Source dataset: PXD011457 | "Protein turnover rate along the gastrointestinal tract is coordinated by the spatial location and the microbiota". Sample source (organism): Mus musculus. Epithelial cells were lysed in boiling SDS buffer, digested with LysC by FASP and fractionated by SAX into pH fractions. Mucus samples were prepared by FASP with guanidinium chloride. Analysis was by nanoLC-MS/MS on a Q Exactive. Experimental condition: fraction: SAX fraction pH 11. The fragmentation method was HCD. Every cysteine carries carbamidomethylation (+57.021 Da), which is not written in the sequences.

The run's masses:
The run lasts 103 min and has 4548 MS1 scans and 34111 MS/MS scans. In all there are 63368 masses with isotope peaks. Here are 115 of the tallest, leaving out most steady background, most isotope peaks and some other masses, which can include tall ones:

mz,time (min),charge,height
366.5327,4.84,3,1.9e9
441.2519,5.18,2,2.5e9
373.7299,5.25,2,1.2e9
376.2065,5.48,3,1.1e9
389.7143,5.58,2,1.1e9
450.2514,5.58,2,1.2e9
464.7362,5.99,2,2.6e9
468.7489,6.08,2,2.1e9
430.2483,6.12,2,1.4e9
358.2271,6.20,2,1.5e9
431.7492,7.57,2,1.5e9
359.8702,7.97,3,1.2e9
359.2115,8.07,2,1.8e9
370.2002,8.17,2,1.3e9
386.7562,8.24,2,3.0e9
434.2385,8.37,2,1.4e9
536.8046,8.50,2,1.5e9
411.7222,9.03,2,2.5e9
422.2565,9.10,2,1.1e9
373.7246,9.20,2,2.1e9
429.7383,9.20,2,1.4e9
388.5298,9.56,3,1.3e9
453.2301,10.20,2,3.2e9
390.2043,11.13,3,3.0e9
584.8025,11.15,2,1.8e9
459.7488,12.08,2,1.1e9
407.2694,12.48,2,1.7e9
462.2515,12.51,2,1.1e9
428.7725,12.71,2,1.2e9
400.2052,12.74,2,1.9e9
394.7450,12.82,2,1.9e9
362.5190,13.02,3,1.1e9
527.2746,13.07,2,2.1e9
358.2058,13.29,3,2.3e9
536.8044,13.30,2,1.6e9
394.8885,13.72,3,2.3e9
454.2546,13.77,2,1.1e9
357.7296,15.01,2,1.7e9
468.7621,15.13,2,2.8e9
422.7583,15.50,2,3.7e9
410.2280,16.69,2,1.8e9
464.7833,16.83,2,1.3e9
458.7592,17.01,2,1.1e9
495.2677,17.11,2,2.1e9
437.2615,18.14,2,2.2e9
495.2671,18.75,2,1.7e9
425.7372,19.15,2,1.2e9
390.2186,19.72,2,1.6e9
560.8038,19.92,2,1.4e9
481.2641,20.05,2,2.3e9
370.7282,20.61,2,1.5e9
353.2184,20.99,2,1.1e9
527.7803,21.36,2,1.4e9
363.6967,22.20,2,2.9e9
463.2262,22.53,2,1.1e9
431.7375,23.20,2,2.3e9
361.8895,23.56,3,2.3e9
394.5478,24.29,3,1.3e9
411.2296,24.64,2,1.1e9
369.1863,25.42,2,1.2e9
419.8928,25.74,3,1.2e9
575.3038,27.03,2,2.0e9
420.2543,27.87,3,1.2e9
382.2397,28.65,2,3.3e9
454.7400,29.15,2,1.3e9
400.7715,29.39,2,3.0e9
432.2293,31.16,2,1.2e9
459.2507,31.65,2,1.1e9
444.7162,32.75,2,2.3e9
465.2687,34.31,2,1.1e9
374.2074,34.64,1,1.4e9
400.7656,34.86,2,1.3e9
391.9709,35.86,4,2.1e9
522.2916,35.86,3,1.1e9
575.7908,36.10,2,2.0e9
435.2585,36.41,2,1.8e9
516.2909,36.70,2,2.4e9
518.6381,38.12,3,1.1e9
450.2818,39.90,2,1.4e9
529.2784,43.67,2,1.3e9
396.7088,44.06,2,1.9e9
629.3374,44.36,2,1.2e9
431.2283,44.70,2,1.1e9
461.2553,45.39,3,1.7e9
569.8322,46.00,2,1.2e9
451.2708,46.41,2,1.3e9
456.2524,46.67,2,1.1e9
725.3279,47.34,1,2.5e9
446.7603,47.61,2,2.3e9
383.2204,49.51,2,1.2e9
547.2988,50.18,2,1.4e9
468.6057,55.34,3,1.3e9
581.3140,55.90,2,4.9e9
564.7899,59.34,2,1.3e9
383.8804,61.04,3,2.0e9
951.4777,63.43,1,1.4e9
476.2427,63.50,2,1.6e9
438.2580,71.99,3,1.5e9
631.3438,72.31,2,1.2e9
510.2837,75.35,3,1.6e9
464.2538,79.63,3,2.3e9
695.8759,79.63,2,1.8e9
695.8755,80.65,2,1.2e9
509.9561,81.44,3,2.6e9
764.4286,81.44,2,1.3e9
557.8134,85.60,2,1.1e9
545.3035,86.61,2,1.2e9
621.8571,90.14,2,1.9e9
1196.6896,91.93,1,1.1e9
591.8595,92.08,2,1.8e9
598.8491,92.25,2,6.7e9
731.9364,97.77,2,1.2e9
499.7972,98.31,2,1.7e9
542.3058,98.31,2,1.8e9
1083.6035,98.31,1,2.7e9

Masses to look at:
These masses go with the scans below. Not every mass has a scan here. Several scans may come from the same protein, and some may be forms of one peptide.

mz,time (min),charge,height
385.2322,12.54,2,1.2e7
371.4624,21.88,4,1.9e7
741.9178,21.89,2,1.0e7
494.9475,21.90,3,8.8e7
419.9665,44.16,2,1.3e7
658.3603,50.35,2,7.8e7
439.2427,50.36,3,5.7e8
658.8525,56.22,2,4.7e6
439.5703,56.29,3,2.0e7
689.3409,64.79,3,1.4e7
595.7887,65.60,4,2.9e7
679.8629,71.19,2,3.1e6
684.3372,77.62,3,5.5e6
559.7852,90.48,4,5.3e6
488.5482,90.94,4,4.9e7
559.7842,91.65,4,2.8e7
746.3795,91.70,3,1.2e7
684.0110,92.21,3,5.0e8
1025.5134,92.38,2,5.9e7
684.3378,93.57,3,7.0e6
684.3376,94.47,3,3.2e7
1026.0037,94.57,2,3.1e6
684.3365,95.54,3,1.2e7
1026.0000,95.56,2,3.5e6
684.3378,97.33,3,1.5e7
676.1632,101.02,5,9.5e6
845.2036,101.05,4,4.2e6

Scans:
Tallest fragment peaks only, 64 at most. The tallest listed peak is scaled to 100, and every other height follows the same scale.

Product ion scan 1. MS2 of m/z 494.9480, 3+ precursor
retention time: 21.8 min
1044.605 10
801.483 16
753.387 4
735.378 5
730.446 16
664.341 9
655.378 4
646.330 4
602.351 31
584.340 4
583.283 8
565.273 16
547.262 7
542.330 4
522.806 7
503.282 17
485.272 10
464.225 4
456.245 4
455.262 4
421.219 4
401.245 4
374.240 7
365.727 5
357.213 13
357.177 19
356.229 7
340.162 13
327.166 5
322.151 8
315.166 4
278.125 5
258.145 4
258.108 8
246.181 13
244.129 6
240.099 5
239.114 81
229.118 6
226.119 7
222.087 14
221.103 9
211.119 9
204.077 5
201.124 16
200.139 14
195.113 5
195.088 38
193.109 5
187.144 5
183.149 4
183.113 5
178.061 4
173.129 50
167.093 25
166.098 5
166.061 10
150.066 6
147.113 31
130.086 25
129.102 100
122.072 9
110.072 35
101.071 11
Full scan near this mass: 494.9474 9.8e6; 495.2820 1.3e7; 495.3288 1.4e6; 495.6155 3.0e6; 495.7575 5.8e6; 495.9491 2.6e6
Ion assignments:
147.113 → y(1) +K
246.181 → y(2) +V
374.240 → y(3) +Q
503.282 → y(4) +E
602.351 → y(5) +V
730.446 → y(6) +K
365.727 → y(6)²⁺
801.483 → y(7) +A
401.245 → y(7)²⁺
1044.605 → y(10) +GSV
522.806 → y(10)²⁺
239.114 → b(2) +TH
340.162 → b(3) +T
583.283 → b(6) +VGS
753.387 → b(8) +VA
129.102 → y(1)-H2O
130.086 → y(1)-NH3
356.229 → y(3)-H2O
357.213 → y(3)-NH3
485.272 → y(4)-H2O
584.340 → y(5)-H2O
221.103 → b(2)-H2O
322.151 → b(3)-H2O
421.219 → b(4)-H2O
565.273 → b(6)-H2O
664.341 → b(7)-H2O
735.378 → b(8)-H2O
211.119 → a(2)
173.129 → TV-CO internal
183.113 → TV-H2O internal
200.139 → AK internal
201.124 → TV internal
226.119 → VGS-H2O internal
229.118 → VE internal
240.099 → EQ-H2O internal
244.129 → VGS internal
258.108 → EQ internal
258.145 → TVG internal
315.166 → GSVA internal
357.177 → VEQ internal
456.245 → VEQV internal
101.071 → immonium Q
110.072 → immonium H
Rank 1: THTVGSVAKVEQVK (99%)

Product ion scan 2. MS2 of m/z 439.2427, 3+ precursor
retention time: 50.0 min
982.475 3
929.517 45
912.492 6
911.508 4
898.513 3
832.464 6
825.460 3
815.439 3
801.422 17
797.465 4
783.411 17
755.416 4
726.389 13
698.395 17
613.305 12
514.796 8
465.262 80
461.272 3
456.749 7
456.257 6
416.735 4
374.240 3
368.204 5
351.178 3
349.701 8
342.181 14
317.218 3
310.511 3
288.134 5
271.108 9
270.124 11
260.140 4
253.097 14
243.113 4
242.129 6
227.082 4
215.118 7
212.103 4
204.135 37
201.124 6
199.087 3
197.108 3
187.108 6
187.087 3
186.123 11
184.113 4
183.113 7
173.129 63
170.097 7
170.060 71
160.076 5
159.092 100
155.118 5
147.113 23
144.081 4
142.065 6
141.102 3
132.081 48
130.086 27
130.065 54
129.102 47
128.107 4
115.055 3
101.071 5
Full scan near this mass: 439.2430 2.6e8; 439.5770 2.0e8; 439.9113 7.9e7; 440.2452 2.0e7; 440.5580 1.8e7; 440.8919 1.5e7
Ion assignments:
147.113 → y(1) +K
204.135 → y(2) +G
317.218 → y(3) +L
374.240 → y(4) +G
461.272 → y(5) +S
832.464 → y(8) +NRT
416.735 → y(8)²⁺
929.517 → y(9) +P
465.262 → y(9)²⁺
310.511 → y(9)³⁺
514.796 → y(10)²⁺ +V
288.134 → b(2) +WT
129.102 → y(1)-H2O
130.086 → y(1)-NH3
186.123 → y(2)-H2O
187.108 → y(2)-NH3
815.439 → y(8)-NH3
911.508 → y(9)-H2O
912.492 → y(9)-NH3
456.257 → y(9)-H2O²⁺
456.749 → y(9)-NH3²⁺
270.124 → b(2)-H2O
982.475 → b(9)-NH3
260.140 → a(2)
173.129 → TV-CO internal
183.113 → TV-H2O internal
201.124 → TV internal
212.103 → PN internal
368.204 → PNR internal
613.305 → PNRTSG internal
159.092 → immonium W
Rank 1: WTVPNRTSGLGK (99%)

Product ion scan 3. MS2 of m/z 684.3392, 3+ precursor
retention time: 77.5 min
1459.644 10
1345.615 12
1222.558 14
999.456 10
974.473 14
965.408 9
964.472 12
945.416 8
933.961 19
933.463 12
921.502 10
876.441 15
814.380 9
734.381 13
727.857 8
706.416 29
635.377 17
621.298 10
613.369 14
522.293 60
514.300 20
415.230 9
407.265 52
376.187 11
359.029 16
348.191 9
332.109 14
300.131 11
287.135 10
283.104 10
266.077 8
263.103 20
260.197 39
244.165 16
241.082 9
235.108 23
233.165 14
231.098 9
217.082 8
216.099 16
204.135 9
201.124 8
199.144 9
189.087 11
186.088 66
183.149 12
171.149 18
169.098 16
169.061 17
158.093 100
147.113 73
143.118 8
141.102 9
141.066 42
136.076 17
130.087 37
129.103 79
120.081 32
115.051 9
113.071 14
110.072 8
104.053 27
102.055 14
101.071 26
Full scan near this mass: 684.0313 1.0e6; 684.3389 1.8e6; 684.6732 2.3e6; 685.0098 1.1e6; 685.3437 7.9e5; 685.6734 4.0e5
Ion assignments:
147.113 → y(1) +K
260.197 → y(2) +I
407.265 → y(3) +F
204.135 → y(3)²⁺
522.293 → y(4) +N[+0.9840]
635.377 → y(5) +L
706.416 → y(6) +A
921.502 → y(8) +SQ
876.441 → y(16)²⁺
933.463 → y(17)²⁺ +N
186.088 → b(2) +NA
300.131 → b(3) +N
999.456 → b(10)
129.103 → y(1)-H2O
130.087 → y(1)-NH3
169.061 → b(2)-NH3
283.104 → b(3)-NH3
158.093 → a(2)
216.099 → SQ internal
235.108 → N[+0.9840]F-CO internal
263.103 → N[+0.9840]F internal
287.135 → SQA internal
376.187 → LN[+0.9840]F internal
101.071 → immonium Q
102.055 → immonium E
104.053 → immonium M
120.081 → immonium F
933.961 → y(17)²⁺ isotope
Rank 1: NANAQERSGAMSQALN[+0.9840]FIK (99%)

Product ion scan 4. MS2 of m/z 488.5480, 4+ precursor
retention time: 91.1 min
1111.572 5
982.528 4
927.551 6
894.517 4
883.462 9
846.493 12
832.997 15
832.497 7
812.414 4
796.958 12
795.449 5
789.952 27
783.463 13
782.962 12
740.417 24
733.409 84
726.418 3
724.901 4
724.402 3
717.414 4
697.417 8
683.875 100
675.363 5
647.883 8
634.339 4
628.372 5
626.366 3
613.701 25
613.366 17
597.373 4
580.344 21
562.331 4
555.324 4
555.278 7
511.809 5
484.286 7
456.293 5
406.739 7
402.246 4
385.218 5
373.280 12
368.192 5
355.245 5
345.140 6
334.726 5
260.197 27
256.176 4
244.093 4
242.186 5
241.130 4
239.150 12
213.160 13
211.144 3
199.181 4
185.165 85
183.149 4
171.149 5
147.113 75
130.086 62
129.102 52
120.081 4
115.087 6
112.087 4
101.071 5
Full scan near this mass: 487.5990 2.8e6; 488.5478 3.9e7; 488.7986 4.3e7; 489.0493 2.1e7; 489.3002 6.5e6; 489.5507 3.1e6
Ion assignments:
147.113 → y(1) +K
260.197 → y(2) +L
373.280 → y(3) +L
717.414 → y(6) +TQD
927.551 → y(8) +PL
628.372 → y(11)²⁺ +ATR
580.344 → y(15)³⁺
613.366 → y(16)³⁺ +V
213.160 → b(2) +LV
597.373 → b(5) +VRE
789.952 → b(14)²⁺
846.493 → b(15)²⁺ +L
129.102 → y(1)-H2O
130.086 → y(1)-NH3
242.186 → y(2)-H2O
894.517 → b(16)-NH3²⁺
185.165 → a(2)
484.286 → prec-NH3⁴⁺
183.149 → PL-CO internal
211.144 → PL internal
244.093 → QD internal
256.176 → VR internal
345.140 → TQD internal
355.245 → VVR internal
385.218 → VRE internal
555.278 → PLTQD internal
101.071 → immonium Q
112.087 → immonium R-NH3
613.701 → y(16)³⁺ isotope
Rank 1: LVVREVATRPLTQDLLK (99%)

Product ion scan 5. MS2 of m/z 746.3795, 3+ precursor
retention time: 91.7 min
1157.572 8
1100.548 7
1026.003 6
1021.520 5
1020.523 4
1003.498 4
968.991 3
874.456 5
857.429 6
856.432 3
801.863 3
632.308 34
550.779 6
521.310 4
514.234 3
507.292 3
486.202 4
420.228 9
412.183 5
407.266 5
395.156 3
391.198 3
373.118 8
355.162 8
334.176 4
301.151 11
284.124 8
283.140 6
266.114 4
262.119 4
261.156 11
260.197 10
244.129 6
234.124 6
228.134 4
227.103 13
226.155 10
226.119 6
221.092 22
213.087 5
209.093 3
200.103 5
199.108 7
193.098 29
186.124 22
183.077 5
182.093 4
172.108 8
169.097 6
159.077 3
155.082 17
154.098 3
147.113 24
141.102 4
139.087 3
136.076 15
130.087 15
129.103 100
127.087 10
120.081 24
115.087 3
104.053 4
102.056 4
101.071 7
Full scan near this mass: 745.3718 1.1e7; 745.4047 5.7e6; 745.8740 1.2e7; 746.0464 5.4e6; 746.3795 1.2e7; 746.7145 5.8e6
Ion assignments:
147.113 → y(1) +K
260.197 → y(2) +I
407.266 → y(3) +F
521.310 → y(4) +N
261.156 → y(4)²⁺
1026.003 → y(19)²⁺
186.124 → b(2) +GK
301.151 → b(3) +N[+0.9840]
801.863 → b(16)²⁺
129.103 → y(1)-H2O
130.087 → y(1)-NH3
169.097 → b(2)-NH3
283.140 → b(3)-H2O
284.124 → b(3)-NH3
355.162 → b(4)-NH3
101.071 → immonium Q
102.056 → immonium E
104.053 → immonium M
120.081 → immonium F
Rank 1: GKN[+0.9840]ANAQERSGAMSQALNFIK isolated at M+1 (80%); else something else (20%)

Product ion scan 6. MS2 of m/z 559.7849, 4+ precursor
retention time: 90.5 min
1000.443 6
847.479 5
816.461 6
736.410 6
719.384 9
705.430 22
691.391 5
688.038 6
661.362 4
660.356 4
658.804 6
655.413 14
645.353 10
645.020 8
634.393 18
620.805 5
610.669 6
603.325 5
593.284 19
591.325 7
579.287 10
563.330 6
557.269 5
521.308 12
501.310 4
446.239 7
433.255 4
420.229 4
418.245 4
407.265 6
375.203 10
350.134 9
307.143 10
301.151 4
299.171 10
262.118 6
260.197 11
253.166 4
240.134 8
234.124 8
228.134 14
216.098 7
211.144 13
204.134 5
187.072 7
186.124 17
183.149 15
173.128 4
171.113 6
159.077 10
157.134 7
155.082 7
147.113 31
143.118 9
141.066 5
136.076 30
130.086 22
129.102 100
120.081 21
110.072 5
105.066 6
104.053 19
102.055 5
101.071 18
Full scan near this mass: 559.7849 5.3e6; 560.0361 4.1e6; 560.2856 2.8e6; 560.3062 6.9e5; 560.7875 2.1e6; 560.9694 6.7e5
Compared with scan 3, this peptide measures about 185.11 Da heavier. Shared peaks include that scan's y(1), y(2), y(3) and y(3)²⁺.
Ion assignments:
147.113 → y(1) +K
260.197 → y(2) +I
407.265 → y(3) +F
204.134 → y(3)²⁺
521.308 → y(4) +N
634.393 → y(5) +L
705.430 → y(6) +A
186.124 → b(2) +GK
301.151 → b(3) +N[+0.9840]
557.269 → b(6) +ANA
593.284 → b(12)²⁺
658.804 → b(13)²⁺ +M
129.102 → y(1)-H2O
130.086 → y(1)-NH3
816.461 → y(7)-NH3
216.098 → SGA internal
299.171 → ALN internal
375.203 → LNF internal
446.239 → ALNF internal
101.071 → immonium Q
102.055 → immonium E
104.053 → immonium M
120.081 → immonium F
Rank 1: GKN[+0.9840]ANAQERSGAMSQALNFIK (80%); else GKNAN[+0.9840]AQERSGAMSQALNFIK (15%)
The site of the modification is ambiguous.

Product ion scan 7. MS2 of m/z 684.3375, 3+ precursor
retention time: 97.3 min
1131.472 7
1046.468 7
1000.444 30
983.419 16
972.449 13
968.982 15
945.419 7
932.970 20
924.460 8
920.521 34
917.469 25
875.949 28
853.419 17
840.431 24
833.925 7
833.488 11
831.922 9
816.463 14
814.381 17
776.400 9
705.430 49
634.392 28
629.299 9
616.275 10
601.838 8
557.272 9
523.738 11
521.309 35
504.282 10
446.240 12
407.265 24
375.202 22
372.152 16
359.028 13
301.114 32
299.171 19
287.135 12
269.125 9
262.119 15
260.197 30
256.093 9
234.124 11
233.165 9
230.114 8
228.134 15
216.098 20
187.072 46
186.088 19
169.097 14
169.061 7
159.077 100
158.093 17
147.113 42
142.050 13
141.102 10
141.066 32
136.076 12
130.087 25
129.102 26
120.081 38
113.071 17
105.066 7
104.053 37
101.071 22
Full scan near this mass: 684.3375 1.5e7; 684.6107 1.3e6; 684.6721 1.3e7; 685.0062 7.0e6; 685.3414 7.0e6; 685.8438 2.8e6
Same precursor as scan 3, but 20 min later. A modification may sit on another residue here, which would move the fragments between the two sites. The peaks in common include that scan's y(1), y(2) and y(3).
Ion assignments:
147.113 → y(1) +K
260.197 → y(2) +I
407.265 → y(3) +F
521.309 → y(4) +N
634.392 → y(5) +L
705.430 → y(6) +A
833.488 → y(7) +Q
920.521 → y(8) +S
776.400 → y(14)²⁺
840.431 → y(15)²⁺ +Q
875.949 → y(16)²⁺ +A
932.970 → y(17)²⁺ +N
187.072 → b(2) +N[+0.9840]A
301.114 → b(3) +N
372.152 → b(4) +A
1000.444 → b(10)
129.102 → y(1)-H2O
130.087 → y(1)-NH3
504.282 → y(4)-NH3
816.463 → y(7)-NH3
831.922 → y(15)-NH3²⁺
924.460 → y(17)-NH3²⁺
169.061 → b(2)-H2O
983.419 → b(10)-NH3
159.077 → a(2)
972.449 → a(10)
158.093 → AN-CO internal
186.088 → AN internal
216.098 → SQ internal
228.134 → LN internal
234.124 → NF-CO internal
262.119 → NF internal
269.125 → SQA-H2O internal
287.135 → SQA internal
299.171 → ALN internal
375.202 → LNF internal
446.240 → ALNF internal
101.071 → immonium Q
104.053 → immonium M
120.081 → immonium F
Rank 1: N[+0.9840]ANAQERSGAMSQALNFIK (60%); else NAN[+0.9840]AQERSGAMSQALNFIK (30%)
The site of the modification is ambiguous.

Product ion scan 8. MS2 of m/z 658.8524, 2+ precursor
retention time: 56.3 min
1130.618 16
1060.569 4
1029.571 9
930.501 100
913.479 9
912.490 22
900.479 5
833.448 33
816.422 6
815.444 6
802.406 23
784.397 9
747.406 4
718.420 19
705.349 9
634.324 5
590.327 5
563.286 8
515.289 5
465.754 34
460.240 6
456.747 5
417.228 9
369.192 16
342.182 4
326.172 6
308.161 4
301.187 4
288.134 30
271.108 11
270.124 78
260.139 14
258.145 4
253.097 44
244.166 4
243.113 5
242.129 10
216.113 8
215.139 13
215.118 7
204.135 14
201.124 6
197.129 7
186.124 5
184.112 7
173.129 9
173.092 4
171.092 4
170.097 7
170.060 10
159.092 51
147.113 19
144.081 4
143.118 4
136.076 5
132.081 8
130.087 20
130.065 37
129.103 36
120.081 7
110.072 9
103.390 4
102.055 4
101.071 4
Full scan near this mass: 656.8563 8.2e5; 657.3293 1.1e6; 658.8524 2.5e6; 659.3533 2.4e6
Relative to scan 2, this peptide measures about 0.98 Da heavier. Shared peaks include that scan's b(2), y(1) and y(2). Shifted by that mass, divided by the ion's charge: that scan's y(8) to 833.448, y(8)²⁺ to 417.228, y(9) to 930.501, y(9)²⁺ to 465.754, y(10)²⁺ to 515.289.
Ion assignments:
147.113 → y(1) +K
204.135 → y(2) +G
718.420 → y(7)
833.448 → y(8) +N[+0.9840]
417.228 → y(8)²⁺
930.501 → y(9) +P
465.754 → y(9)²⁺
1029.571 → y(10) +V
515.289 → y(10)²⁺
1130.618 → y(11) +T
288.134 → b(2) +WT
129.103 → y(1)-H2O
130.087 → y(1)-NH3
186.124 → y(2)-H2O
815.444 → y(8)-H2O
816.422 → y(8)-NH3
912.490 → y(9)-H2O
913.479 → y(9)-NH3
456.747 → y(9)-H2O²⁺
270.124 → b(2)-H2O
369.192 → b(3)-H2O
260.139 → a(2)
173.129 → TV-CO internal
197.129 → VP internal
201.124 → TV internal
258.145 → SGL internal
159.092 → immonium W
Rank 1: WTVPN[+0.9840]RTSGLGK (98%)

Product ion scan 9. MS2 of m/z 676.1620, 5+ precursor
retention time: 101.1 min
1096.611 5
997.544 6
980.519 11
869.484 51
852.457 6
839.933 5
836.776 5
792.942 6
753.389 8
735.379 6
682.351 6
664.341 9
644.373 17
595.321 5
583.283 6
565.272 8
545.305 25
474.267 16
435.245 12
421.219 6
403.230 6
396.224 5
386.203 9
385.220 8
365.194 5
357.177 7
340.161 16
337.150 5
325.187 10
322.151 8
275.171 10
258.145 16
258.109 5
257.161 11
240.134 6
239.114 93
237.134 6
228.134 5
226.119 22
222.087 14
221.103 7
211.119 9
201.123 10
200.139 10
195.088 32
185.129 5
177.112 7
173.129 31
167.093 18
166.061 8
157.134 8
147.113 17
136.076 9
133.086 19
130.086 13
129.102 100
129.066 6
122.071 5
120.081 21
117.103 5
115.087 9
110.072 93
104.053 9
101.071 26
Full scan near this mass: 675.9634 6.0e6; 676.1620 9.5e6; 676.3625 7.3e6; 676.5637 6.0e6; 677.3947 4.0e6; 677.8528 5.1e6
Ion assignments:
147.113 → y(1) +K
275.171 → y(2) +Q
403.230 → y(3) +Q
474.267 → y(4) +A
545.305 → y(5) +A
644.373 → y(6) +V
869.484 → y(8) +PQ
435.245 → y(8)²⁺
997.544 → y(9) +Q
1096.611 → y(10) +V
239.114 → b(2) +TH
340.161 → b(3) +T
583.283 → b(6) +VGS
682.351 → b(7) +V
753.389 → b(8) +A
129.102 → y(1)-H2O
130.086 → y(1)-NH3
257.161 → y(2)-H2O
258.145 → y(2)-NH3
385.220 → y(3)-H2O
386.203 → y(3)-NH3
852.457 → y(8)-NH3
980.519 → y(9)-NH3
221.103 → b(2)-H2O
322.151 → b(3)-H2O
421.219 → b(4)-H2O
565.272 → b(6)-H2O
664.341 → b(7)-H2O
735.379 → b(8)-H2O
211.119 → a(2)
157.134 → AL-CO internal
173.129 → TV-CO internal
185.129 → AL internal
200.139 → AK internal
201.123 → TV internal
226.119 → QP internal
228.134 → QV internal
237.134 → HV internal
258.109 → EQ internal
325.187 → VQP internal
357.177 → VEQ internal
365.194 → HVQ internal
396.224 → PQVA internal
595.321 → PQVAAQ internal
101.071 → immonium Q
104.053 → immonium M
110.072 → immonium H
120.081 → immonium F
Rank 1: THTVGSVAKVEQVKFDALTMHVQPQVAAQQK isolated at M+1 (85%); else something else (15%)

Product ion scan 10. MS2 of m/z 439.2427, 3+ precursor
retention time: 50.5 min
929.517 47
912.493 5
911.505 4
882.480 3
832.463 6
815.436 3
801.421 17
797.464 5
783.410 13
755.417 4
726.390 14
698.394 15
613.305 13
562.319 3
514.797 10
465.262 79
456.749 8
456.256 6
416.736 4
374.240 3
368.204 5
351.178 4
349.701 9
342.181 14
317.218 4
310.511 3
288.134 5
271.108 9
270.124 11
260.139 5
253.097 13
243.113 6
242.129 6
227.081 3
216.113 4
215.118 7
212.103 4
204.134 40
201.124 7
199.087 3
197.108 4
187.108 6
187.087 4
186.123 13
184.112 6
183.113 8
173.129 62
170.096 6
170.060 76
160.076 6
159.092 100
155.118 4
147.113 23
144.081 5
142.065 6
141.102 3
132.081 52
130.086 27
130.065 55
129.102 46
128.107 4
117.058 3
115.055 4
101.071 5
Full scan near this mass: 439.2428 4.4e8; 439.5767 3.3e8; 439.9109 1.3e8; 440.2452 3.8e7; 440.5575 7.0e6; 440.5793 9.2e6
Same precursor as scan 2. The peaks in common include scan 2's y(3), y(4), y(8), y(8)²⁺, y(9), y(9)²⁺, y(9)³⁺ and y(10)²⁺.
Ion assignments:
147.113 → y(1) +K
204.134 → y(2) +G
317.218 → y(3) +L
374.240 → y(4) +G
562.319 → y(6) +TS
832.463 → y(8) +NR
416.736 → y(8)²⁺
929.517 → y(9) +P
465.262 → y(9)²⁺
310.511 → y(9)³⁺
514.797 → y(10)²⁺ +V
288.134 → b(2) +WT
129.102 → y(1)-H2O
130.086 → y(1)-NH3
186.123 → y(2)-H2O
187.108 → y(2)-NH3
815.436 → y(8)-NH3
911.505 → y(9)-H2O
912.493 → y(9)-NH3
456.256 → y(9)-H2O²⁺
456.749 → y(9)-NH3²⁺
270.124 → b(2)-H2O
260.139 → a(2)
173.129 → TV-CO internal
183.113 → TV-H2O internal
201.124 → TV internal
212.103 → PN internal
368.204 → PNR internal
613.305 → PNRTSG internal
159.092 → immonium W
Rank 1: WTVPNRTSGLGK (99%)

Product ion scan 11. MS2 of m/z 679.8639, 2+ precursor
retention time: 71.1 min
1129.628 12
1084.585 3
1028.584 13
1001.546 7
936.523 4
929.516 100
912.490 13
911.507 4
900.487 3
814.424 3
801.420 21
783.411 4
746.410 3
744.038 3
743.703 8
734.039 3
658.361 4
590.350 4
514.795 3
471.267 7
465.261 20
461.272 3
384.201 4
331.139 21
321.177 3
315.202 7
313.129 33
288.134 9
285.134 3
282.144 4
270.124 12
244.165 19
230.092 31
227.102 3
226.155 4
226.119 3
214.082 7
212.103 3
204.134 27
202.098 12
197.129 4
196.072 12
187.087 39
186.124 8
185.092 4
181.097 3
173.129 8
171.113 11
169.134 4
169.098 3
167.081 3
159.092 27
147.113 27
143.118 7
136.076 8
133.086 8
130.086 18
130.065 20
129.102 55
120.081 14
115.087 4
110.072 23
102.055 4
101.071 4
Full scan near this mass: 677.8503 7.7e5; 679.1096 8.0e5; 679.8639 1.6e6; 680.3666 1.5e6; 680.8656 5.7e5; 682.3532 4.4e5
Against scan 2, this peptide measures about 43.01 Da heavier. The peaks in common include scan 2's y(1), y(2), y(5), y(9), y(9)²⁺ and y(10)²⁺. Moved by the same mass: scan 2's b(2) to 331.139.
Ion assignments:
147.113 → y(1) +K
204.134 → y(2) +G
461.272 → y(5) +SGL
929.516 → y(9)
465.261 → y(9)²⁺
1028.584 → y(10) +V
514.795 → y(10)²⁺
1129.628 → y(11) +T
230.092 → b(1) +[+43.0058]-W
331.139 → b(2) +T
129.102 → y(1)-H2O
130.086 → y(1)-NH3
186.124 → y(2)-H2O
911.507 → y(9)-H2O
912.490 → y(9)-NH3
313.129 → b(2)-H2O
202.098 → a(1)
143.118 → GL-CO internal
169.134 → VP-CO internal
171.113 → GL internal
197.129 → VP internal
212.103 → PN internal
159.092 → immonium W
Rank 1: [+43.0058]-WTVPNRTSGLGK (90%)

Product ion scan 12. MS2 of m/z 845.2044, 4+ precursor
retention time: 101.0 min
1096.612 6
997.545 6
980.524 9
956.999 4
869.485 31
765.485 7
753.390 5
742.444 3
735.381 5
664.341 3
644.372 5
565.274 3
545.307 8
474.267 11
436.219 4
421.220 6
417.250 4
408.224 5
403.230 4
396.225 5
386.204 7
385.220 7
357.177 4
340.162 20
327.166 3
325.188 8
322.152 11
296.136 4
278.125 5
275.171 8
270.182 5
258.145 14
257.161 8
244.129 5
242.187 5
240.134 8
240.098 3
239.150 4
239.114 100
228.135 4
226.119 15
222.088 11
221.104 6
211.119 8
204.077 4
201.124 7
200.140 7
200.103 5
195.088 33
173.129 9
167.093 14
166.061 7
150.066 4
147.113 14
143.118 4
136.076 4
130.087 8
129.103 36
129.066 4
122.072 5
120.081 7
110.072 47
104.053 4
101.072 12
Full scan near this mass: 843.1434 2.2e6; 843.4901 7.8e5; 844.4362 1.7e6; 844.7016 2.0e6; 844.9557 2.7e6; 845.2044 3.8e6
Ion assignments:
147.113 → y(1) +K
275.171 → y(2) +Q
403.230 → y(3) +Q
474.267 → y(4) +A
545.307 → y(5) +A
644.372 → y(6) +V
869.485 → y(8) +PQ
997.545 → y(9) +Q
1096.612 → y(10) +V
239.114 → b(2) +TH
340.162 → b(3) +T
753.390 → b(8)
129.103 → y(1)-H2O
130.087 → y(1)-NH3
257.161 → y(2)-H2O
258.145 → y(2)-NH3
385.220 → y(3)-H2O
386.204 → y(3)-NH3
980.524 → y(9)-NH3
221.104 → b(2)-H2O
322.152 → b(3)-H2O
421.220 → b(4)-H2O
565.274 → b(6)-H2O
664.341 → b(7)-H2O
735.381 → b(8)-H2O
211.119 → a(2)
173.129 → TV-CO internal
200.103 → AQ internal
200.140 → AK internal
201.124 → TV internal
226.119 → QP internal
228.135 → QV internal
244.129 → VGS internal
325.188 → VQP internal
357.177 → VEQ internal
396.225 → PQVA internal
101.072 → immonium Q
104.053 → immonium M
110.072 → immonium H
120.081 → immonium F
Rank 1: THTVGSVAKVEQVKFDALTMHVQPQVAAQQK isolated at M+2 (90%)

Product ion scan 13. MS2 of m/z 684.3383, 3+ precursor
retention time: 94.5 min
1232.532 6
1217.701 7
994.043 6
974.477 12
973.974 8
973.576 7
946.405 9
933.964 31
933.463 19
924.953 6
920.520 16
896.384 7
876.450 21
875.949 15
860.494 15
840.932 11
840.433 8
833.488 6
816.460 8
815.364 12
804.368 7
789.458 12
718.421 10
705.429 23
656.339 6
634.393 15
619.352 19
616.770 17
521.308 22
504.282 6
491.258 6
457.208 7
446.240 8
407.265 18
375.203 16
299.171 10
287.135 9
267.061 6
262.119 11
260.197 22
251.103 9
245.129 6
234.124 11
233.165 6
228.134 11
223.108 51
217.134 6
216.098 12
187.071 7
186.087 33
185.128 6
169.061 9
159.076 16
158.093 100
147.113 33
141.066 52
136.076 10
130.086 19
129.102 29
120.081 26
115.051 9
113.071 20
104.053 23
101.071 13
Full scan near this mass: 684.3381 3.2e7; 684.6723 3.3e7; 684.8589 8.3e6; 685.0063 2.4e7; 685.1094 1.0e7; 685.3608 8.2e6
Same precursor as scan 3, but 17 min later. A modification may sit on another residue here, which would move the fragments between the two sites. Recurring here: scan 3's b(2), y(1), y(2), y(3) and y(17)²⁺.
Ion assignments:
147.113 → y(1) +K
260.197 → y(2) +I
407.265 → y(3) +F
521.308 → y(4) +N
634.393 → y(5) +L
705.429 → y(6) +A
833.488 → y(7) +Q
920.520 → y(8) +S
840.433 → y(15)²⁺
875.949 → y(16)²⁺ +A
933.463 → y(17)²⁺ +N[+0.9840]
186.087 → b(2) +NA
129.102 → y(1)-H2O
130.086 → y(1)-NH3
504.282 → y(4)-NH3
816.460 → y(7)-NH3
924.953 → y(17)-NH3²⁺
169.061 → b(2)-NH3
158.093 → a(2)
159.076 → AN[+0.9840]-CO internal
185.128 → AL internal
187.071 → AN[+0.9840] internal
216.098 → SQ internal
228.134 → LN internal
234.124 → NF-CO internal
262.119 → NF internal
287.135 → SQA internal
299.171 → ALN internal
375.203 → LNF internal
446.240 → ALNF internal
101.071 → immonium Q
104.053 → immonium M
120.081 → immonium F
840.932 → y(15)²⁺ isotope
876.450 → y(16)²⁺ isotope
933.964 → y(17)²⁺ isotope
Rank 1: NAN[+0.9840]AQERSGAMSQALNFIK (85%); else something else (15%)

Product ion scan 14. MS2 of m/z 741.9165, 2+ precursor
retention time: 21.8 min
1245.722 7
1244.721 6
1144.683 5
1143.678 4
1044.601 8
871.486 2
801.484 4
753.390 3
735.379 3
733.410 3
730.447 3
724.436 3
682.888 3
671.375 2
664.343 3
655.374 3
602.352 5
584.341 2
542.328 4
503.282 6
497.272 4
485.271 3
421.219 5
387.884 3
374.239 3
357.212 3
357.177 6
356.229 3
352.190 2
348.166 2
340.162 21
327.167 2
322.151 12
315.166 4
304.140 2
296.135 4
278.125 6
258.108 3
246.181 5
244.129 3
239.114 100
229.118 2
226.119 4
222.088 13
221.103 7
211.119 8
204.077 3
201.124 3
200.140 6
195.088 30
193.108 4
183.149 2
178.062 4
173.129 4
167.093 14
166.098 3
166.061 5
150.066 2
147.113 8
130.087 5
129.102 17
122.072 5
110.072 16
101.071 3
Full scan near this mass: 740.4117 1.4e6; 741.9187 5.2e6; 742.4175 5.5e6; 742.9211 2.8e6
Same neutral mass as scan 1, in a different charge state and at about the same time. The peaks in common include scan 1's y(1), y(2), y(3), y(4), y(5), y(6), y(7) and y(10).
Ion assignments:
147.113 → y(1) +K
246.181 → y(2) +V
374.239 → y(3) +Q
503.282 → y(4) +E
602.352 → y(5) +V
730.447 → y(6) +K
801.484 → y(7) +A
1044.601 → y(10) +GSV
1143.678 → y(11) +V
1244.721 → y(12) +T
239.114 → b(2) +TH
340.162 → b(3) +T
753.390 → b(8)
129.102 → y(1)-H2O
130.087 → y(1)-NH3
356.229 → y(3)-H2O
357.212 → y(3)-NH3
485.271 → y(4)-H2O
584.341 → y(5)-H2O
221.103 → b(2)-H2O
322.151 → b(3)-H2O
421.219 → b(4)-H2O
664.343 → b(7)-H2O
735.379 → b(8)-H2O
211.119 → a(2)
733.410 → prec-NH3²⁺
173.129 → TV-CO internal
200.140 → AK internal
201.124 → TV internal
226.119 → VGS-H2O internal
229.118 → VE internal
244.129 → VGS internal
258.108 → EQ internal
315.166 → GSVA internal
357.177 → VEQ internal
101.071 → immonium Q
110.072 → immonium H
1144.683 → y(11) isotope
1245.722 → y(12) isotope
Rank 1: THTVGSVAKVEQVK (99%)

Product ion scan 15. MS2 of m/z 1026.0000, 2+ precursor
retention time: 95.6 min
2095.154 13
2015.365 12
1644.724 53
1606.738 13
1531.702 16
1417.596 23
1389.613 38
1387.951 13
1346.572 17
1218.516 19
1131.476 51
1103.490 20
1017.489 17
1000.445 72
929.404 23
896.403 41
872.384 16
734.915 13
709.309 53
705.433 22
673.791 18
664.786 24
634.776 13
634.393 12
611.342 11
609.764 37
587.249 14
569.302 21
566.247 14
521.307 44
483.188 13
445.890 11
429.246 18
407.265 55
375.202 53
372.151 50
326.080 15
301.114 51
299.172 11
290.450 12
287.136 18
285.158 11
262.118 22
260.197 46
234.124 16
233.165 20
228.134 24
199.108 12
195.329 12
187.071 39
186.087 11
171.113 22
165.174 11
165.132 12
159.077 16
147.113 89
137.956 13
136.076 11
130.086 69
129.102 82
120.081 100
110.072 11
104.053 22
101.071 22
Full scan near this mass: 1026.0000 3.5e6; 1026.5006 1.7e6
The same neutral mass as scan 13, in a different charge state. A modification may sit on another residue here, which would move the fragments between the two sites. Shared peaks include that scan's y(1), y(2), y(3), y(4), y(5) and y(6).
Ion assignments:
147.113 → y(1) +K
260.197 → y(2) +I
407.265 → y(3) +F
521.307 → y(4) +N
634.393 → y(5) +L
705.433 → y(6) +A
187.071 → b(2) +N[+0.9840]A
301.114 → b(3) +N
372.151 → b(4) +A
872.384 → b(8)
929.404 → b(9) +G
1000.445 → b(10) +A
1131.476 → b(11) +M
566.247 → b(11)²⁺
1218.516 → b(12) +S
609.764 → b(12)²⁺
1346.572 → b(13) +Q
673.791 → b(13)²⁺
1417.596 → b(14) +A
709.309 → b(14)²⁺
1644.724 → b(16) +LN
896.403 → b(17)²⁺ +F
129.102 → y(1)-H2O
130.086 → y(1)-NH3
483.188 → b(5)-NH3
664.786 → b(13)-H2O²⁺
159.077 → a(2)
1103.490 → a(11)
1389.613 → a(14)
1017.489 → prec-NH3²⁺
186.087 → AN internal
228.134 → LN internal
234.124 → NF-CO internal
262.118 → NF internal
287.136 → SQA internal
299.172 → ALN internal
375.202 → LNF internal
101.071 → immonium Q
104.053 → immonium M
120.081 → immonium F
Rank 1: N[+0.9840]ANAQERSGAMSQALNFIK (50%); else NAN[+0.9840]AQERSGAMSQALNFIK (45%)
The site of the modification is ambiguous.

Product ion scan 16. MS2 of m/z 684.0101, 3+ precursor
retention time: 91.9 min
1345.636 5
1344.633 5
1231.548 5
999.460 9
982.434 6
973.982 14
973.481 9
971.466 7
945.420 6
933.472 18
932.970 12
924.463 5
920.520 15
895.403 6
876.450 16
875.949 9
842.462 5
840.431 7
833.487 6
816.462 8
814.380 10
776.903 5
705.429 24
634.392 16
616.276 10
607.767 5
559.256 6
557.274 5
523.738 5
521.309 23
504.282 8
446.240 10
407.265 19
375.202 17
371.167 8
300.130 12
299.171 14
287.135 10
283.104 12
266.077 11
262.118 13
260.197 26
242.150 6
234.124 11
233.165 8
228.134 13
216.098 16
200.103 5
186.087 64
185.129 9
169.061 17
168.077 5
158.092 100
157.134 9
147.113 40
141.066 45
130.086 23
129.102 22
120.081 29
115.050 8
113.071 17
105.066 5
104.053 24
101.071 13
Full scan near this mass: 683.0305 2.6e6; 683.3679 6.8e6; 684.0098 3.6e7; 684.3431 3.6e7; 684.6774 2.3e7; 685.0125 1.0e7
Against scan 13, the neutral mass is about 0.98 Da lighter. Shared peaks include that scan's y(3), y(4), y(5), y(6), y(7), y(8), y(15)²⁺ and y(16)²⁺. Moved by the same mass, divided by the ion's charge: scan 13's y(17)²⁺ to 932.970.
Ion assignments:
147.113 → y(1) +K
260.197 → y(2) +I
407.265 → y(3) +F
521.309 → y(4) +N
634.392 → y(5) +L
705.429 → y(6) +A
833.487 → y(7) +Q
920.520 → y(8) +S
840.431 → y(15)²⁺
875.949 → y(16)²⁺ +A
932.970 → y(17)²⁺ +N
186.087 → b(2) +NA
300.130 → b(3) +N
371.167 → b(4) +A
999.460 → b(10)
129.102 → y(1)-H2O
130.086 → y(1)-NH3
504.282 → y(4)-NH3
816.462 → y(7)-NH3
924.463 → y(17)-NH3²⁺
168.077 → b(2)-H2O
169.061 → b(2)-NH3
283.104 → b(3)-NH3
982.434 → b(10)-NH3
158.092 → a(2)
971.466 → a(10)
157.134 → AL-CO internal
185.129 → AL internal
200.103 → AQ internal
216.098 → SQ internal
228.134 → LN internal
234.124 → NF-CO internal
262.118 → NF internal
287.135 → SQA internal
299.171 → ALN internal
375.202 → LNF internal
446.240 → ALNF internal
101.071 → immonium Q
104.053 → immonium M
120.081 → immonium F
876.450 → y(16)²⁺ isotope
933.472 → y(17)²⁺ isotope
Rank 1: NANAQERSGAMSQALNFIK (99%)

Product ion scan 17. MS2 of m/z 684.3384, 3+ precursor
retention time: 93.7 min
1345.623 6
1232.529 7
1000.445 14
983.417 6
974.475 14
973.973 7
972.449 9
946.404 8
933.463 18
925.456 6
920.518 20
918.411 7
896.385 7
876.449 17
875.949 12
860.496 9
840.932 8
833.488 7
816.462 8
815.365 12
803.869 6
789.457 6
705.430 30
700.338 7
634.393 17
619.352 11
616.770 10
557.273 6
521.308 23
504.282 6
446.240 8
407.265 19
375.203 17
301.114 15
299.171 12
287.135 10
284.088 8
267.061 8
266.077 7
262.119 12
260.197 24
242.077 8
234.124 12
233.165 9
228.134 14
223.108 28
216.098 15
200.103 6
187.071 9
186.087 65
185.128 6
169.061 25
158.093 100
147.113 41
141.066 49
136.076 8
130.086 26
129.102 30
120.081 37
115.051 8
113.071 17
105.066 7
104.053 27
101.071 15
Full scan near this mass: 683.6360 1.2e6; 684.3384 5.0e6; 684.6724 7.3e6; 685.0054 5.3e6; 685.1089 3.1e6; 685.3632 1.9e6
The same precursor as scan 13. Shared peaks include scan 13's y(3), y(4), y(5), y(6), y(7), y(8), y(16)²⁺ and y(17)²⁺.
Ion assignments:
147.113 → y(1) +K
260.197 → y(2) +I
407.265 → y(3) +F
521.308 → y(4) +N
634.393 → y(5) +L
705.430 → y(6) +A
833.488 → y(7) +Q
920.518 → y(8) +S
875.949 → y(16)²⁺
933.463 → y(17)²⁺ +N[+0.9840]
186.087 → b(2) +NA
301.114 → b(3) +N[+0.9840]
1000.445 → b(10)
129.102 → y(1)-H2O
130.086 → y(1)-NH3
504.282 → y(4)-NH3
816.462 → y(7)-NH3
169.061 → b(2)-NH3
284.088 → b(3)-NH3
983.417 → b(10)-NH3
158.093 → a(2)
972.449 → a(10)
185.128 → AL internal
187.071 → AN[+0.9840] internal
200.103 → AQ internal
216.098 → SQ internal
228.134 → LN internal
234.124 → NF-CO internal
262.119 → NF internal
287.135 → SQA internal
299.171 → ALN internal
375.203 → LNF internal
446.240 → ALNF internal
101.071 → immonium Q
104.053 → immonium M
120.081 → immonium F
876.449 → y(16)²⁺ isotope
Rank 1: NAN[+0.9840]AQERSGAMSQALNFIK (98%)

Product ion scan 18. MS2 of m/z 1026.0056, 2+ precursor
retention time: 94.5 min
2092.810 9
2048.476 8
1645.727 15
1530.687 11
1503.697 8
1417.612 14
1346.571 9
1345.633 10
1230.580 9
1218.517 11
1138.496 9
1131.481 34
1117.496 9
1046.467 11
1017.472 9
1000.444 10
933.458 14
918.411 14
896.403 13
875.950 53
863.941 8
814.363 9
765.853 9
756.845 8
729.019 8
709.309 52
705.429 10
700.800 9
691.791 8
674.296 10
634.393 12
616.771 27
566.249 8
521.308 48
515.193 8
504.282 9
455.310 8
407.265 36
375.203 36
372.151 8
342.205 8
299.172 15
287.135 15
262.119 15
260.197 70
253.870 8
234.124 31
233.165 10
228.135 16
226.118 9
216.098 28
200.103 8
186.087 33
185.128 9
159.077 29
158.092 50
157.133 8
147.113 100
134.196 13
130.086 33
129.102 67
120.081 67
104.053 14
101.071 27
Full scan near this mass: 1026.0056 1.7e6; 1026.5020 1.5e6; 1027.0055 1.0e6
The same neutral mass as scan 3, in a different charge state, but 17 min later. A modification may sit on another residue here, which would move the fragments between the two sites. Shared peaks include scan 3's b(2), y(1), y(2), y(3) and y(17)²⁺.
Ion assignments:
147.113 → y(1) +K
260.197 → y(2) +I
407.265 → y(3) +F
521.308 → y(4) +N
634.393 → y(5) +L
705.429 → y(6) +A
875.950 → y(16)²⁺
933.458 → y(17)²⁺ +N[+0.9840]
186.087 → b(2) +NA
372.151 → b(4) +N[+0.9840]A
1000.444 → b(10)
1131.481 → b(11) +M
566.249 → b(11)²⁺
1218.517 → b(12) +S
1346.571 → b(13) +Q
1417.612 → b(14) +A
709.309 → b(14)²⁺
1530.687 → b(15) +L
765.853 → b(15)²⁺
896.403 → b(17)²⁺ +NF
129.102 → y(1)-H2O
130.086 → y(1)-NH3
504.282 → y(4)-NH3
700.800 → b(14)-NH3²⁺
756.845 → b(15)-H2O²⁺
814.363 → b(16)-NH3²⁺
158.092 → a(2)
157.133 → AL-CO internal
185.128 → AL internal
200.103 → AQ internal
216.098 → SQ internal
228.135 → LN internal
234.124 → NF-CO internal
262.119 → NF internal
287.135 → SQA internal
299.172 → ALN internal
375.203 → LNF internal
101.071 → immonium Q
104.053 → immonium M
120.081 → immonium F
Rank 1: NAN[+0.9840]AQERSGAMSQALNFIK (99%)

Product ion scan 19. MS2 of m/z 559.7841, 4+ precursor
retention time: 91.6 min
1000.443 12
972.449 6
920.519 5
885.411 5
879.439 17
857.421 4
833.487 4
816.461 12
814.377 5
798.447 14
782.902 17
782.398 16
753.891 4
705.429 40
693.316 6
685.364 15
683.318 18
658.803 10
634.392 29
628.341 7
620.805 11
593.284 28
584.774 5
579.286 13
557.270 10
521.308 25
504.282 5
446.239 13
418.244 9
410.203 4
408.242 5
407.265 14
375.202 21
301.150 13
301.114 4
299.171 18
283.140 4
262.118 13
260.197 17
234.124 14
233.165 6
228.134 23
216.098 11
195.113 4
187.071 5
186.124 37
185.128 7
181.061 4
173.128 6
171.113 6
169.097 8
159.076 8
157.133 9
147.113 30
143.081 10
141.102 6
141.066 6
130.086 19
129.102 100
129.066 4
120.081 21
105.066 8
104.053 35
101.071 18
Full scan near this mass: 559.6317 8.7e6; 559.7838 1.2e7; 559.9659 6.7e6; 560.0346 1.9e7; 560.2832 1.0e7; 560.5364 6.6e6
Compared with scan 18, the neutral mass is about 185.11 Da heavier. Shared peaks include scan 18's y(1), y(2), y(3), y(4), y(5) and y(6). Shifted by that mass, divided by the ion's charge: that scan's b(4) to 557.270 (b(6) here), b(11)²⁺ to 658.803 (b(13)²⁺ here).
Ion assignments:
147.113 → y(1) +K
260.197 → y(2) +I
407.265 → y(3) +F
521.308 → y(4) +N
634.392 → y(5) +L
705.429 → y(6) +A
833.487 → y(7) +Q
920.519 → y(8) +S
186.124 → b(2) +GK
301.150 → b(3) +N[+0.9840]
557.270 → b(6) +ANA
593.284 → b(12)²⁺
658.803 → b(13)²⁺ +M
129.102 → y(1)-H2O
130.086 → y(1)-NH3
504.282 → y(4)-NH3
816.461 → y(7)-NH3
169.097 → b(2)-NH3
283.140 → b(3)-H2O
584.774 → b(12)-NH3²⁺
693.316 → b(14)-H2O²⁺
129.066 → GA internal
157.133 → AL-CO internal
159.076 → N[+0.9840]A-CO internal
185.128 → AL internal
187.071 → N[+0.9840]A internal
216.098 → SQ internal
228.134 → LN internal
234.124 → NF-CO internal
262.118 → NF internal
299.171 → ALN internal
301.114 → N[+0.9840]AN internal
375.202 → LNF internal
446.239 → ALNF internal
101.071 → immonium Q
104.053 → immonium M
120.081 → immonium F
Rank 1: GKN[+0.9840]ANAQERSGAMSQALNFIK (85%); else GKNAN[+0.9840]AQERSGAMSQALNFIK (15%)
The site of the modification is ambiguous.

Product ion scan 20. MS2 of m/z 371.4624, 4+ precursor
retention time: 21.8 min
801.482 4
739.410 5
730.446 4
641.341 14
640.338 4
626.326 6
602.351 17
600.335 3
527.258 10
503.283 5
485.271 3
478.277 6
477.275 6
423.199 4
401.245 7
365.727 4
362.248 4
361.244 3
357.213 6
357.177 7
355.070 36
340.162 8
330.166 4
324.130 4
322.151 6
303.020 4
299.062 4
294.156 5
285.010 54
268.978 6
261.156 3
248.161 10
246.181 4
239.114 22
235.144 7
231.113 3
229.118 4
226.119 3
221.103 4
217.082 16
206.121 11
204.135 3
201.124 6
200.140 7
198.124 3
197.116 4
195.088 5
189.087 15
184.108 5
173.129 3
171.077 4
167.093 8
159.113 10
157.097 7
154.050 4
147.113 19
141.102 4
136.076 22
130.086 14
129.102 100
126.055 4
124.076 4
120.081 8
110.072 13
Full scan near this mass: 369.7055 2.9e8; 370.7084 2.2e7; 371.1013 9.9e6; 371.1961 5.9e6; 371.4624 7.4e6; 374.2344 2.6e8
The same neutral mass as scan 1, at another charge and at about the same time. Shared peaks include that scan's y(1), y(2), y(4), y(5), y(6), y(6)²⁺, y(7) and y(7)²⁺.
Ion assignments:
147.113 → y(1) +K
246.181 → y(2) +V
503.283 → y(4) +EQ
602.351 → y(5) +V
730.446 → y(6) +K
365.727 → y(6)²⁺
801.482 → y(7) +A
401.245 → y(7)²⁺
239.114 → b(2) +TH
340.162 → b(3) +T
129.102 → y(1)-H2O
130.086 → y(1)-NH3
357.213 → y(3)-NH3
485.271 → y(4)-H2O
221.103 → b(2)-H2O
322.151 → b(3)-H2O
357.177 → VEQ internal
110.072 → immonium H
Rank 1: THTVGSVAKVEQVK (99%)

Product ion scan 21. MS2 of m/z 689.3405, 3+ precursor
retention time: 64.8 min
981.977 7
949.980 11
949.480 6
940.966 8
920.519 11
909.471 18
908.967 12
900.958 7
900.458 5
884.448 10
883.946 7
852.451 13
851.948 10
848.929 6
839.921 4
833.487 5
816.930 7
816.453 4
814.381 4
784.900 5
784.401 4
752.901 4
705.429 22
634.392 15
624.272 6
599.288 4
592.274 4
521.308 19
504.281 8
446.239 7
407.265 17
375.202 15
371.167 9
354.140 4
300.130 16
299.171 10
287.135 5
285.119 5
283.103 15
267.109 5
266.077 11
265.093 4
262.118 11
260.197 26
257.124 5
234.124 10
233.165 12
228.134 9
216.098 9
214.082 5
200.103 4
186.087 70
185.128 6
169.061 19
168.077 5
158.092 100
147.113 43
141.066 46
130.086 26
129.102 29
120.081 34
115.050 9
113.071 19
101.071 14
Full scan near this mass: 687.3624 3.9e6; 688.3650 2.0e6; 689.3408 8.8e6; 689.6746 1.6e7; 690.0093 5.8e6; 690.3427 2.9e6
Relative to scan 16, this peptide measures about 15.99 Da heavier. Recurring here: that scan's y(1), y(2), y(3), y(4), y(5), y(6), y(7) and y(8). Shifted by that mass, divided by the ion's charge: that scan's y(16)²⁺ to 883.946, y(17)²⁺ to 940.966.
Ion assignments:
147.113 → y(1) +K
260.197 → y(2) +I
407.265 → y(3) +F
521.308 → y(4) +N
634.392 → y(5) +L
705.429 → y(6) +A
833.487 → y(7) +Q
920.519 → y(8) +S
784.401 → y(14)²⁺
883.946 → y(16)²⁺ +AQ
940.966 → y(17)²⁺ +N
186.087 → b(2) +NA
300.130 → b(3) +N
371.167 → b(4) +A
129.102 → y(1)-H2O
130.086 → y(1)-NH3
504.281 → y(4)-NH3
816.453 → y(7)-NH3
839.921 → y(15)-NH3²⁺
851.948 → y(16)-CH4SO²⁺
908.967 → y(17)-CH4SO²⁺
168.077 → b(2)-H2O
169.061 → b(2)-NH3
283.103 → b(3)-NH3
354.140 → b(4)-NH3
158.092 → a(2)
185.128 → AL internal
200.103 → AQ internal
216.098 → SQ internal
228.134 → LN internal
234.124 → NF-CO internal
257.124 → ANA internal
262.118 → NF internal
287.135 → SQA internal
299.171 → ALN internal
375.202 → LNF internal
446.239 → ALNF internal
101.071 → immonium Q
120.081 → immonium F
784.900 → y(14)²⁺ isotope
852.451 → y(16)-CH4SO²⁺ isotope
884.448 → y(16)²⁺ isotope
909.471 → y(17)-CH4SO²⁺ isotope
Rank 1: NANAQERSGAM[+15.9949]SQALNFIK (99%)

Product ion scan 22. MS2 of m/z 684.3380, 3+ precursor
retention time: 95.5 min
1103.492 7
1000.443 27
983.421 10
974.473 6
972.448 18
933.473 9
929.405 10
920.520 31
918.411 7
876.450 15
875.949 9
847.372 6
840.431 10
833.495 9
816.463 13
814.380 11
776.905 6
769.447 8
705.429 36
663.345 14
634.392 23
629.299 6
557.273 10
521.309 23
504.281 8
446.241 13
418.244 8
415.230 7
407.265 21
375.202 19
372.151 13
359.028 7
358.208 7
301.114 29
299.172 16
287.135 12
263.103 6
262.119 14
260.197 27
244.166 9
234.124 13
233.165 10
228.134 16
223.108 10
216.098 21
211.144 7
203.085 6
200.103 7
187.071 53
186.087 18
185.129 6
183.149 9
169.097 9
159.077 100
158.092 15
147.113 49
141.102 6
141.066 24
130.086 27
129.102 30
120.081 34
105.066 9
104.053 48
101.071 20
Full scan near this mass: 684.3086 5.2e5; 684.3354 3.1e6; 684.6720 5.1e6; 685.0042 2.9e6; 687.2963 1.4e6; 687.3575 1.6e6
The same precursor as scan 13. Shared peaks include that scan's y(3), y(4), y(5), y(6), y(7), y(8), y(15)²⁺ and y(16)²⁺.
Ion assignments:
147.113 → y(1) +K
260.197 → y(2) +I
407.265 → y(3) +F
521.309 → y(4) +N
634.392 → y(5) +L
705.429 → y(6) +A
833.495 → y(7) +Q
920.520 → y(8) +S
840.431 → y(15)²⁺
875.949 → y(16)²⁺ +A
186.087 → b(2) +NA
301.114 → b(3) +N[+0.9840]
372.151 → b(4) +A
929.405 → b(9)
1000.443 → b(10) +A
129.102 → y(1)-H2O
130.086 → y(1)-NH3
504.281 → y(4)-NH3
816.463 → y(7)-NH3
983.421 → b(10)-NH3
158.092 → a(2)
972.448 → a(10)
159.077 → AN[+0.9840]-CO internal
185.129 → AL internal
187.071 → AN[+0.9840] internal
200.103 → AQ internal
203.085 → AM internal
216.098 → SQ internal
228.134 → LN internal
234.124 → NF-CO internal
262.119 → NF internal
287.135 → SQA internal
299.172 → ALN internal
375.202 → LNF internal
446.241 → ALNF internal
101.071 → immonium Q
104.053 → immonium M
120.081 → immonium F
876.450 → y(16)²⁺ isotope
Rank 1: NAN[+0.9840]AQERSGAMSQALNFIK (60%); else N[+0.9840]ANAQERSGAMSQALNFIK (35%)
The site of the modification is ambiguous.

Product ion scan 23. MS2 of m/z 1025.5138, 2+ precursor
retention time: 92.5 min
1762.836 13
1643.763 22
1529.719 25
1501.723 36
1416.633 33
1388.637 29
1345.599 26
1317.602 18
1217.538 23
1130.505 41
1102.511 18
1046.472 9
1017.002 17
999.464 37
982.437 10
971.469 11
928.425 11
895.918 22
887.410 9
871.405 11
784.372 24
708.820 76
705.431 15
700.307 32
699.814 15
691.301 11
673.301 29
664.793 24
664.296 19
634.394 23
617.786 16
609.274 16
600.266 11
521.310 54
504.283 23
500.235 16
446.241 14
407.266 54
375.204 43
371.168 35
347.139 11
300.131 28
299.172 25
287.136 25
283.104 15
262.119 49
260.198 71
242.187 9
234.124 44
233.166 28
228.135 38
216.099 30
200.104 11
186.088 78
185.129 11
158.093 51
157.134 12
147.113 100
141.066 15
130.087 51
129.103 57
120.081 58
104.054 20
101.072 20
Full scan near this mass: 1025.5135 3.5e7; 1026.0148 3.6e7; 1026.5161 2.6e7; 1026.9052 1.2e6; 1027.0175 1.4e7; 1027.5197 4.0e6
The same neutral mass as scan 16, in a different charge state. The peaks in common include that scan's b(4), b(10), y(1), y(2), y(3), y(4), y(5) and y(6).
Ion assignments:
147.113 → y(1) +K
260.198 → y(2) +I
407.266 → y(3) +F
521.310 → y(4) +N
634.394 → y(5) +L
705.431 → y(6) +A
186.088 → b(2) +NA
300.131 → b(3) +N
371.168 → b(4) +A
784.372 → b(7) +QER
871.405 → b(8) +S
928.425 → b(9) +G
999.464 → b(10) +A
500.235 → b(10)²⁺
1130.505 → b(11) +M
1217.538 → b(12) +S
609.274 → b(12)²⁺
1345.599 → b(13) +Q
673.301 → b(13)²⁺
1416.633 → b(14) +A
708.820 → b(14)²⁺
1529.719 → b(15) +L
1643.763 → b(16) +N
895.918 → b(17)²⁺ +F
129.103 → y(1)-H2O
130.087 → y(1)-NH3
242.187 → y(2)-H2O
504.283 → y(4)-NH3
283.104 → b(3)-NH3
982.437 → b(10)-NH3
600.266 → b(12)-H2O²⁺
664.296 → b(13)-H2O²⁺
664.793 → b(13)-NH3²⁺
699.814 → b(14)-H2O²⁺
700.307 → b(14)-NH3²⁺
887.410 → b(17)-NH3²⁺
158.093 → a(2)
971.469 → a(10)
1102.511 → a(11)
1317.602 → a(13)
1388.637 → a(14)
1501.723 → a(15)
1017.002 → prec-NH3²⁺
157.134 → AL-CO internal
185.129 → AL internal
200.104 → AQ internal
216.099 → SQ internal
228.135 → LN internal
234.124 → NF-CO internal
262.119 → NF internal
287.136 → SQA internal
299.172 → ALN internal
347.139 → MSQ internal
375.204 → LNF internal
446.241 → ALNF internal
101.072 → immonium Q
104.054 → immonium M
120.081 → immonium F
Rank 1: NANAQERSGAMSQALNFIK (99%)

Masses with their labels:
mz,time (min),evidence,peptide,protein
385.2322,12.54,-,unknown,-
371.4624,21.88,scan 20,THTVGSVAKVEQVK,Vil1
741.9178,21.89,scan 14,THTVGSVAKVEQVK,Vil1
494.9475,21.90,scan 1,THTVGSVAKVEQVK,Vil1
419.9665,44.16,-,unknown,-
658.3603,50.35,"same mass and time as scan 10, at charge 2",WTVPNRTSGLGK,Vil1
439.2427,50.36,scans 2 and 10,WTVPNRTSGLGK,Vil1
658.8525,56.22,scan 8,WTVPN[+0.9840]RTSGLGK,Vil1
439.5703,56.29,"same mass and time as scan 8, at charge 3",WTVPN[+0.9840]RTSGLGK,Vil1
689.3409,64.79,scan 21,NANAQERSGAM[+15.9949]SQALNFIK,Vil1
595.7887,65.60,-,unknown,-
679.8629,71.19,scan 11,[+43.0058]-WTVPNRTSGLGK,Vil1
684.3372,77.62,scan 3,NANAQERSGAMSQALN[+0.9840]FIK,Vil1
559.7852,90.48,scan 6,GKN[+0.9840]ANAQERSGAMSQALNFIK (site uncertain),Vil1
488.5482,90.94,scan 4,LVVREVATRPLTQDLLK,Vil1
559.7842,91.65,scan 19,GKN[+0.9840]ANAQERSGAMSQALNFIK (site uncertain),Vil1
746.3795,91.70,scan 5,GKN[+0.9840]ANAQERSGAMSQALNFIK isolated at M+1 (uncertain),"Vil1, if the peptide is right"
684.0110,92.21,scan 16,NANAQERSGAMSQALNFIK,Vil1
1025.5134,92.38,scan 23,NANAQERSGAMSQALNFIK,Vil1
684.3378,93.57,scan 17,NAN[+0.9840]AQERSGAMSQALNFIK,Vil1
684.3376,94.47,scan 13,NAN[+0.9840]AQERSGAMSQALNFIK,Vil1
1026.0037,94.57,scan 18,NAN[+0.9840]AQERSGAMSQALNFIK,Vil1
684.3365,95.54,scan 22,NAN[+0.9840]AQERSGAMSQALNFIK (site uncertain),Vil1
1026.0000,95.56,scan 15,N[+0.9840]ANAQERSGAMSQALNFIK (site uncertain),Vil1
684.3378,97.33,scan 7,N[+0.9840]ANAQERSGAMSQALNFIK (site uncertain),Vil1
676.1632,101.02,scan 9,THTVGSVAKVEQVKFDALTMHVQPQVAAQQK isolated at M+1,Vil1
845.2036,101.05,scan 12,THTVGSVAKVEQVKFDALTMHVQPQVAAQQK isolated at M+2,Vil1

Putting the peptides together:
- Scans 1, 2, 3, 4, 6, 7, 8, 9, 10, 11, 12, 13, 14, 15, 16, 17, 18, 19, 20, 21, 22 and 23: 6 peptides of Villin-1 (Vil1, Q62468). These scans cover residues 265-281, 300-320 and 349-391 of its 827 residues. Scan 5 may belong here too.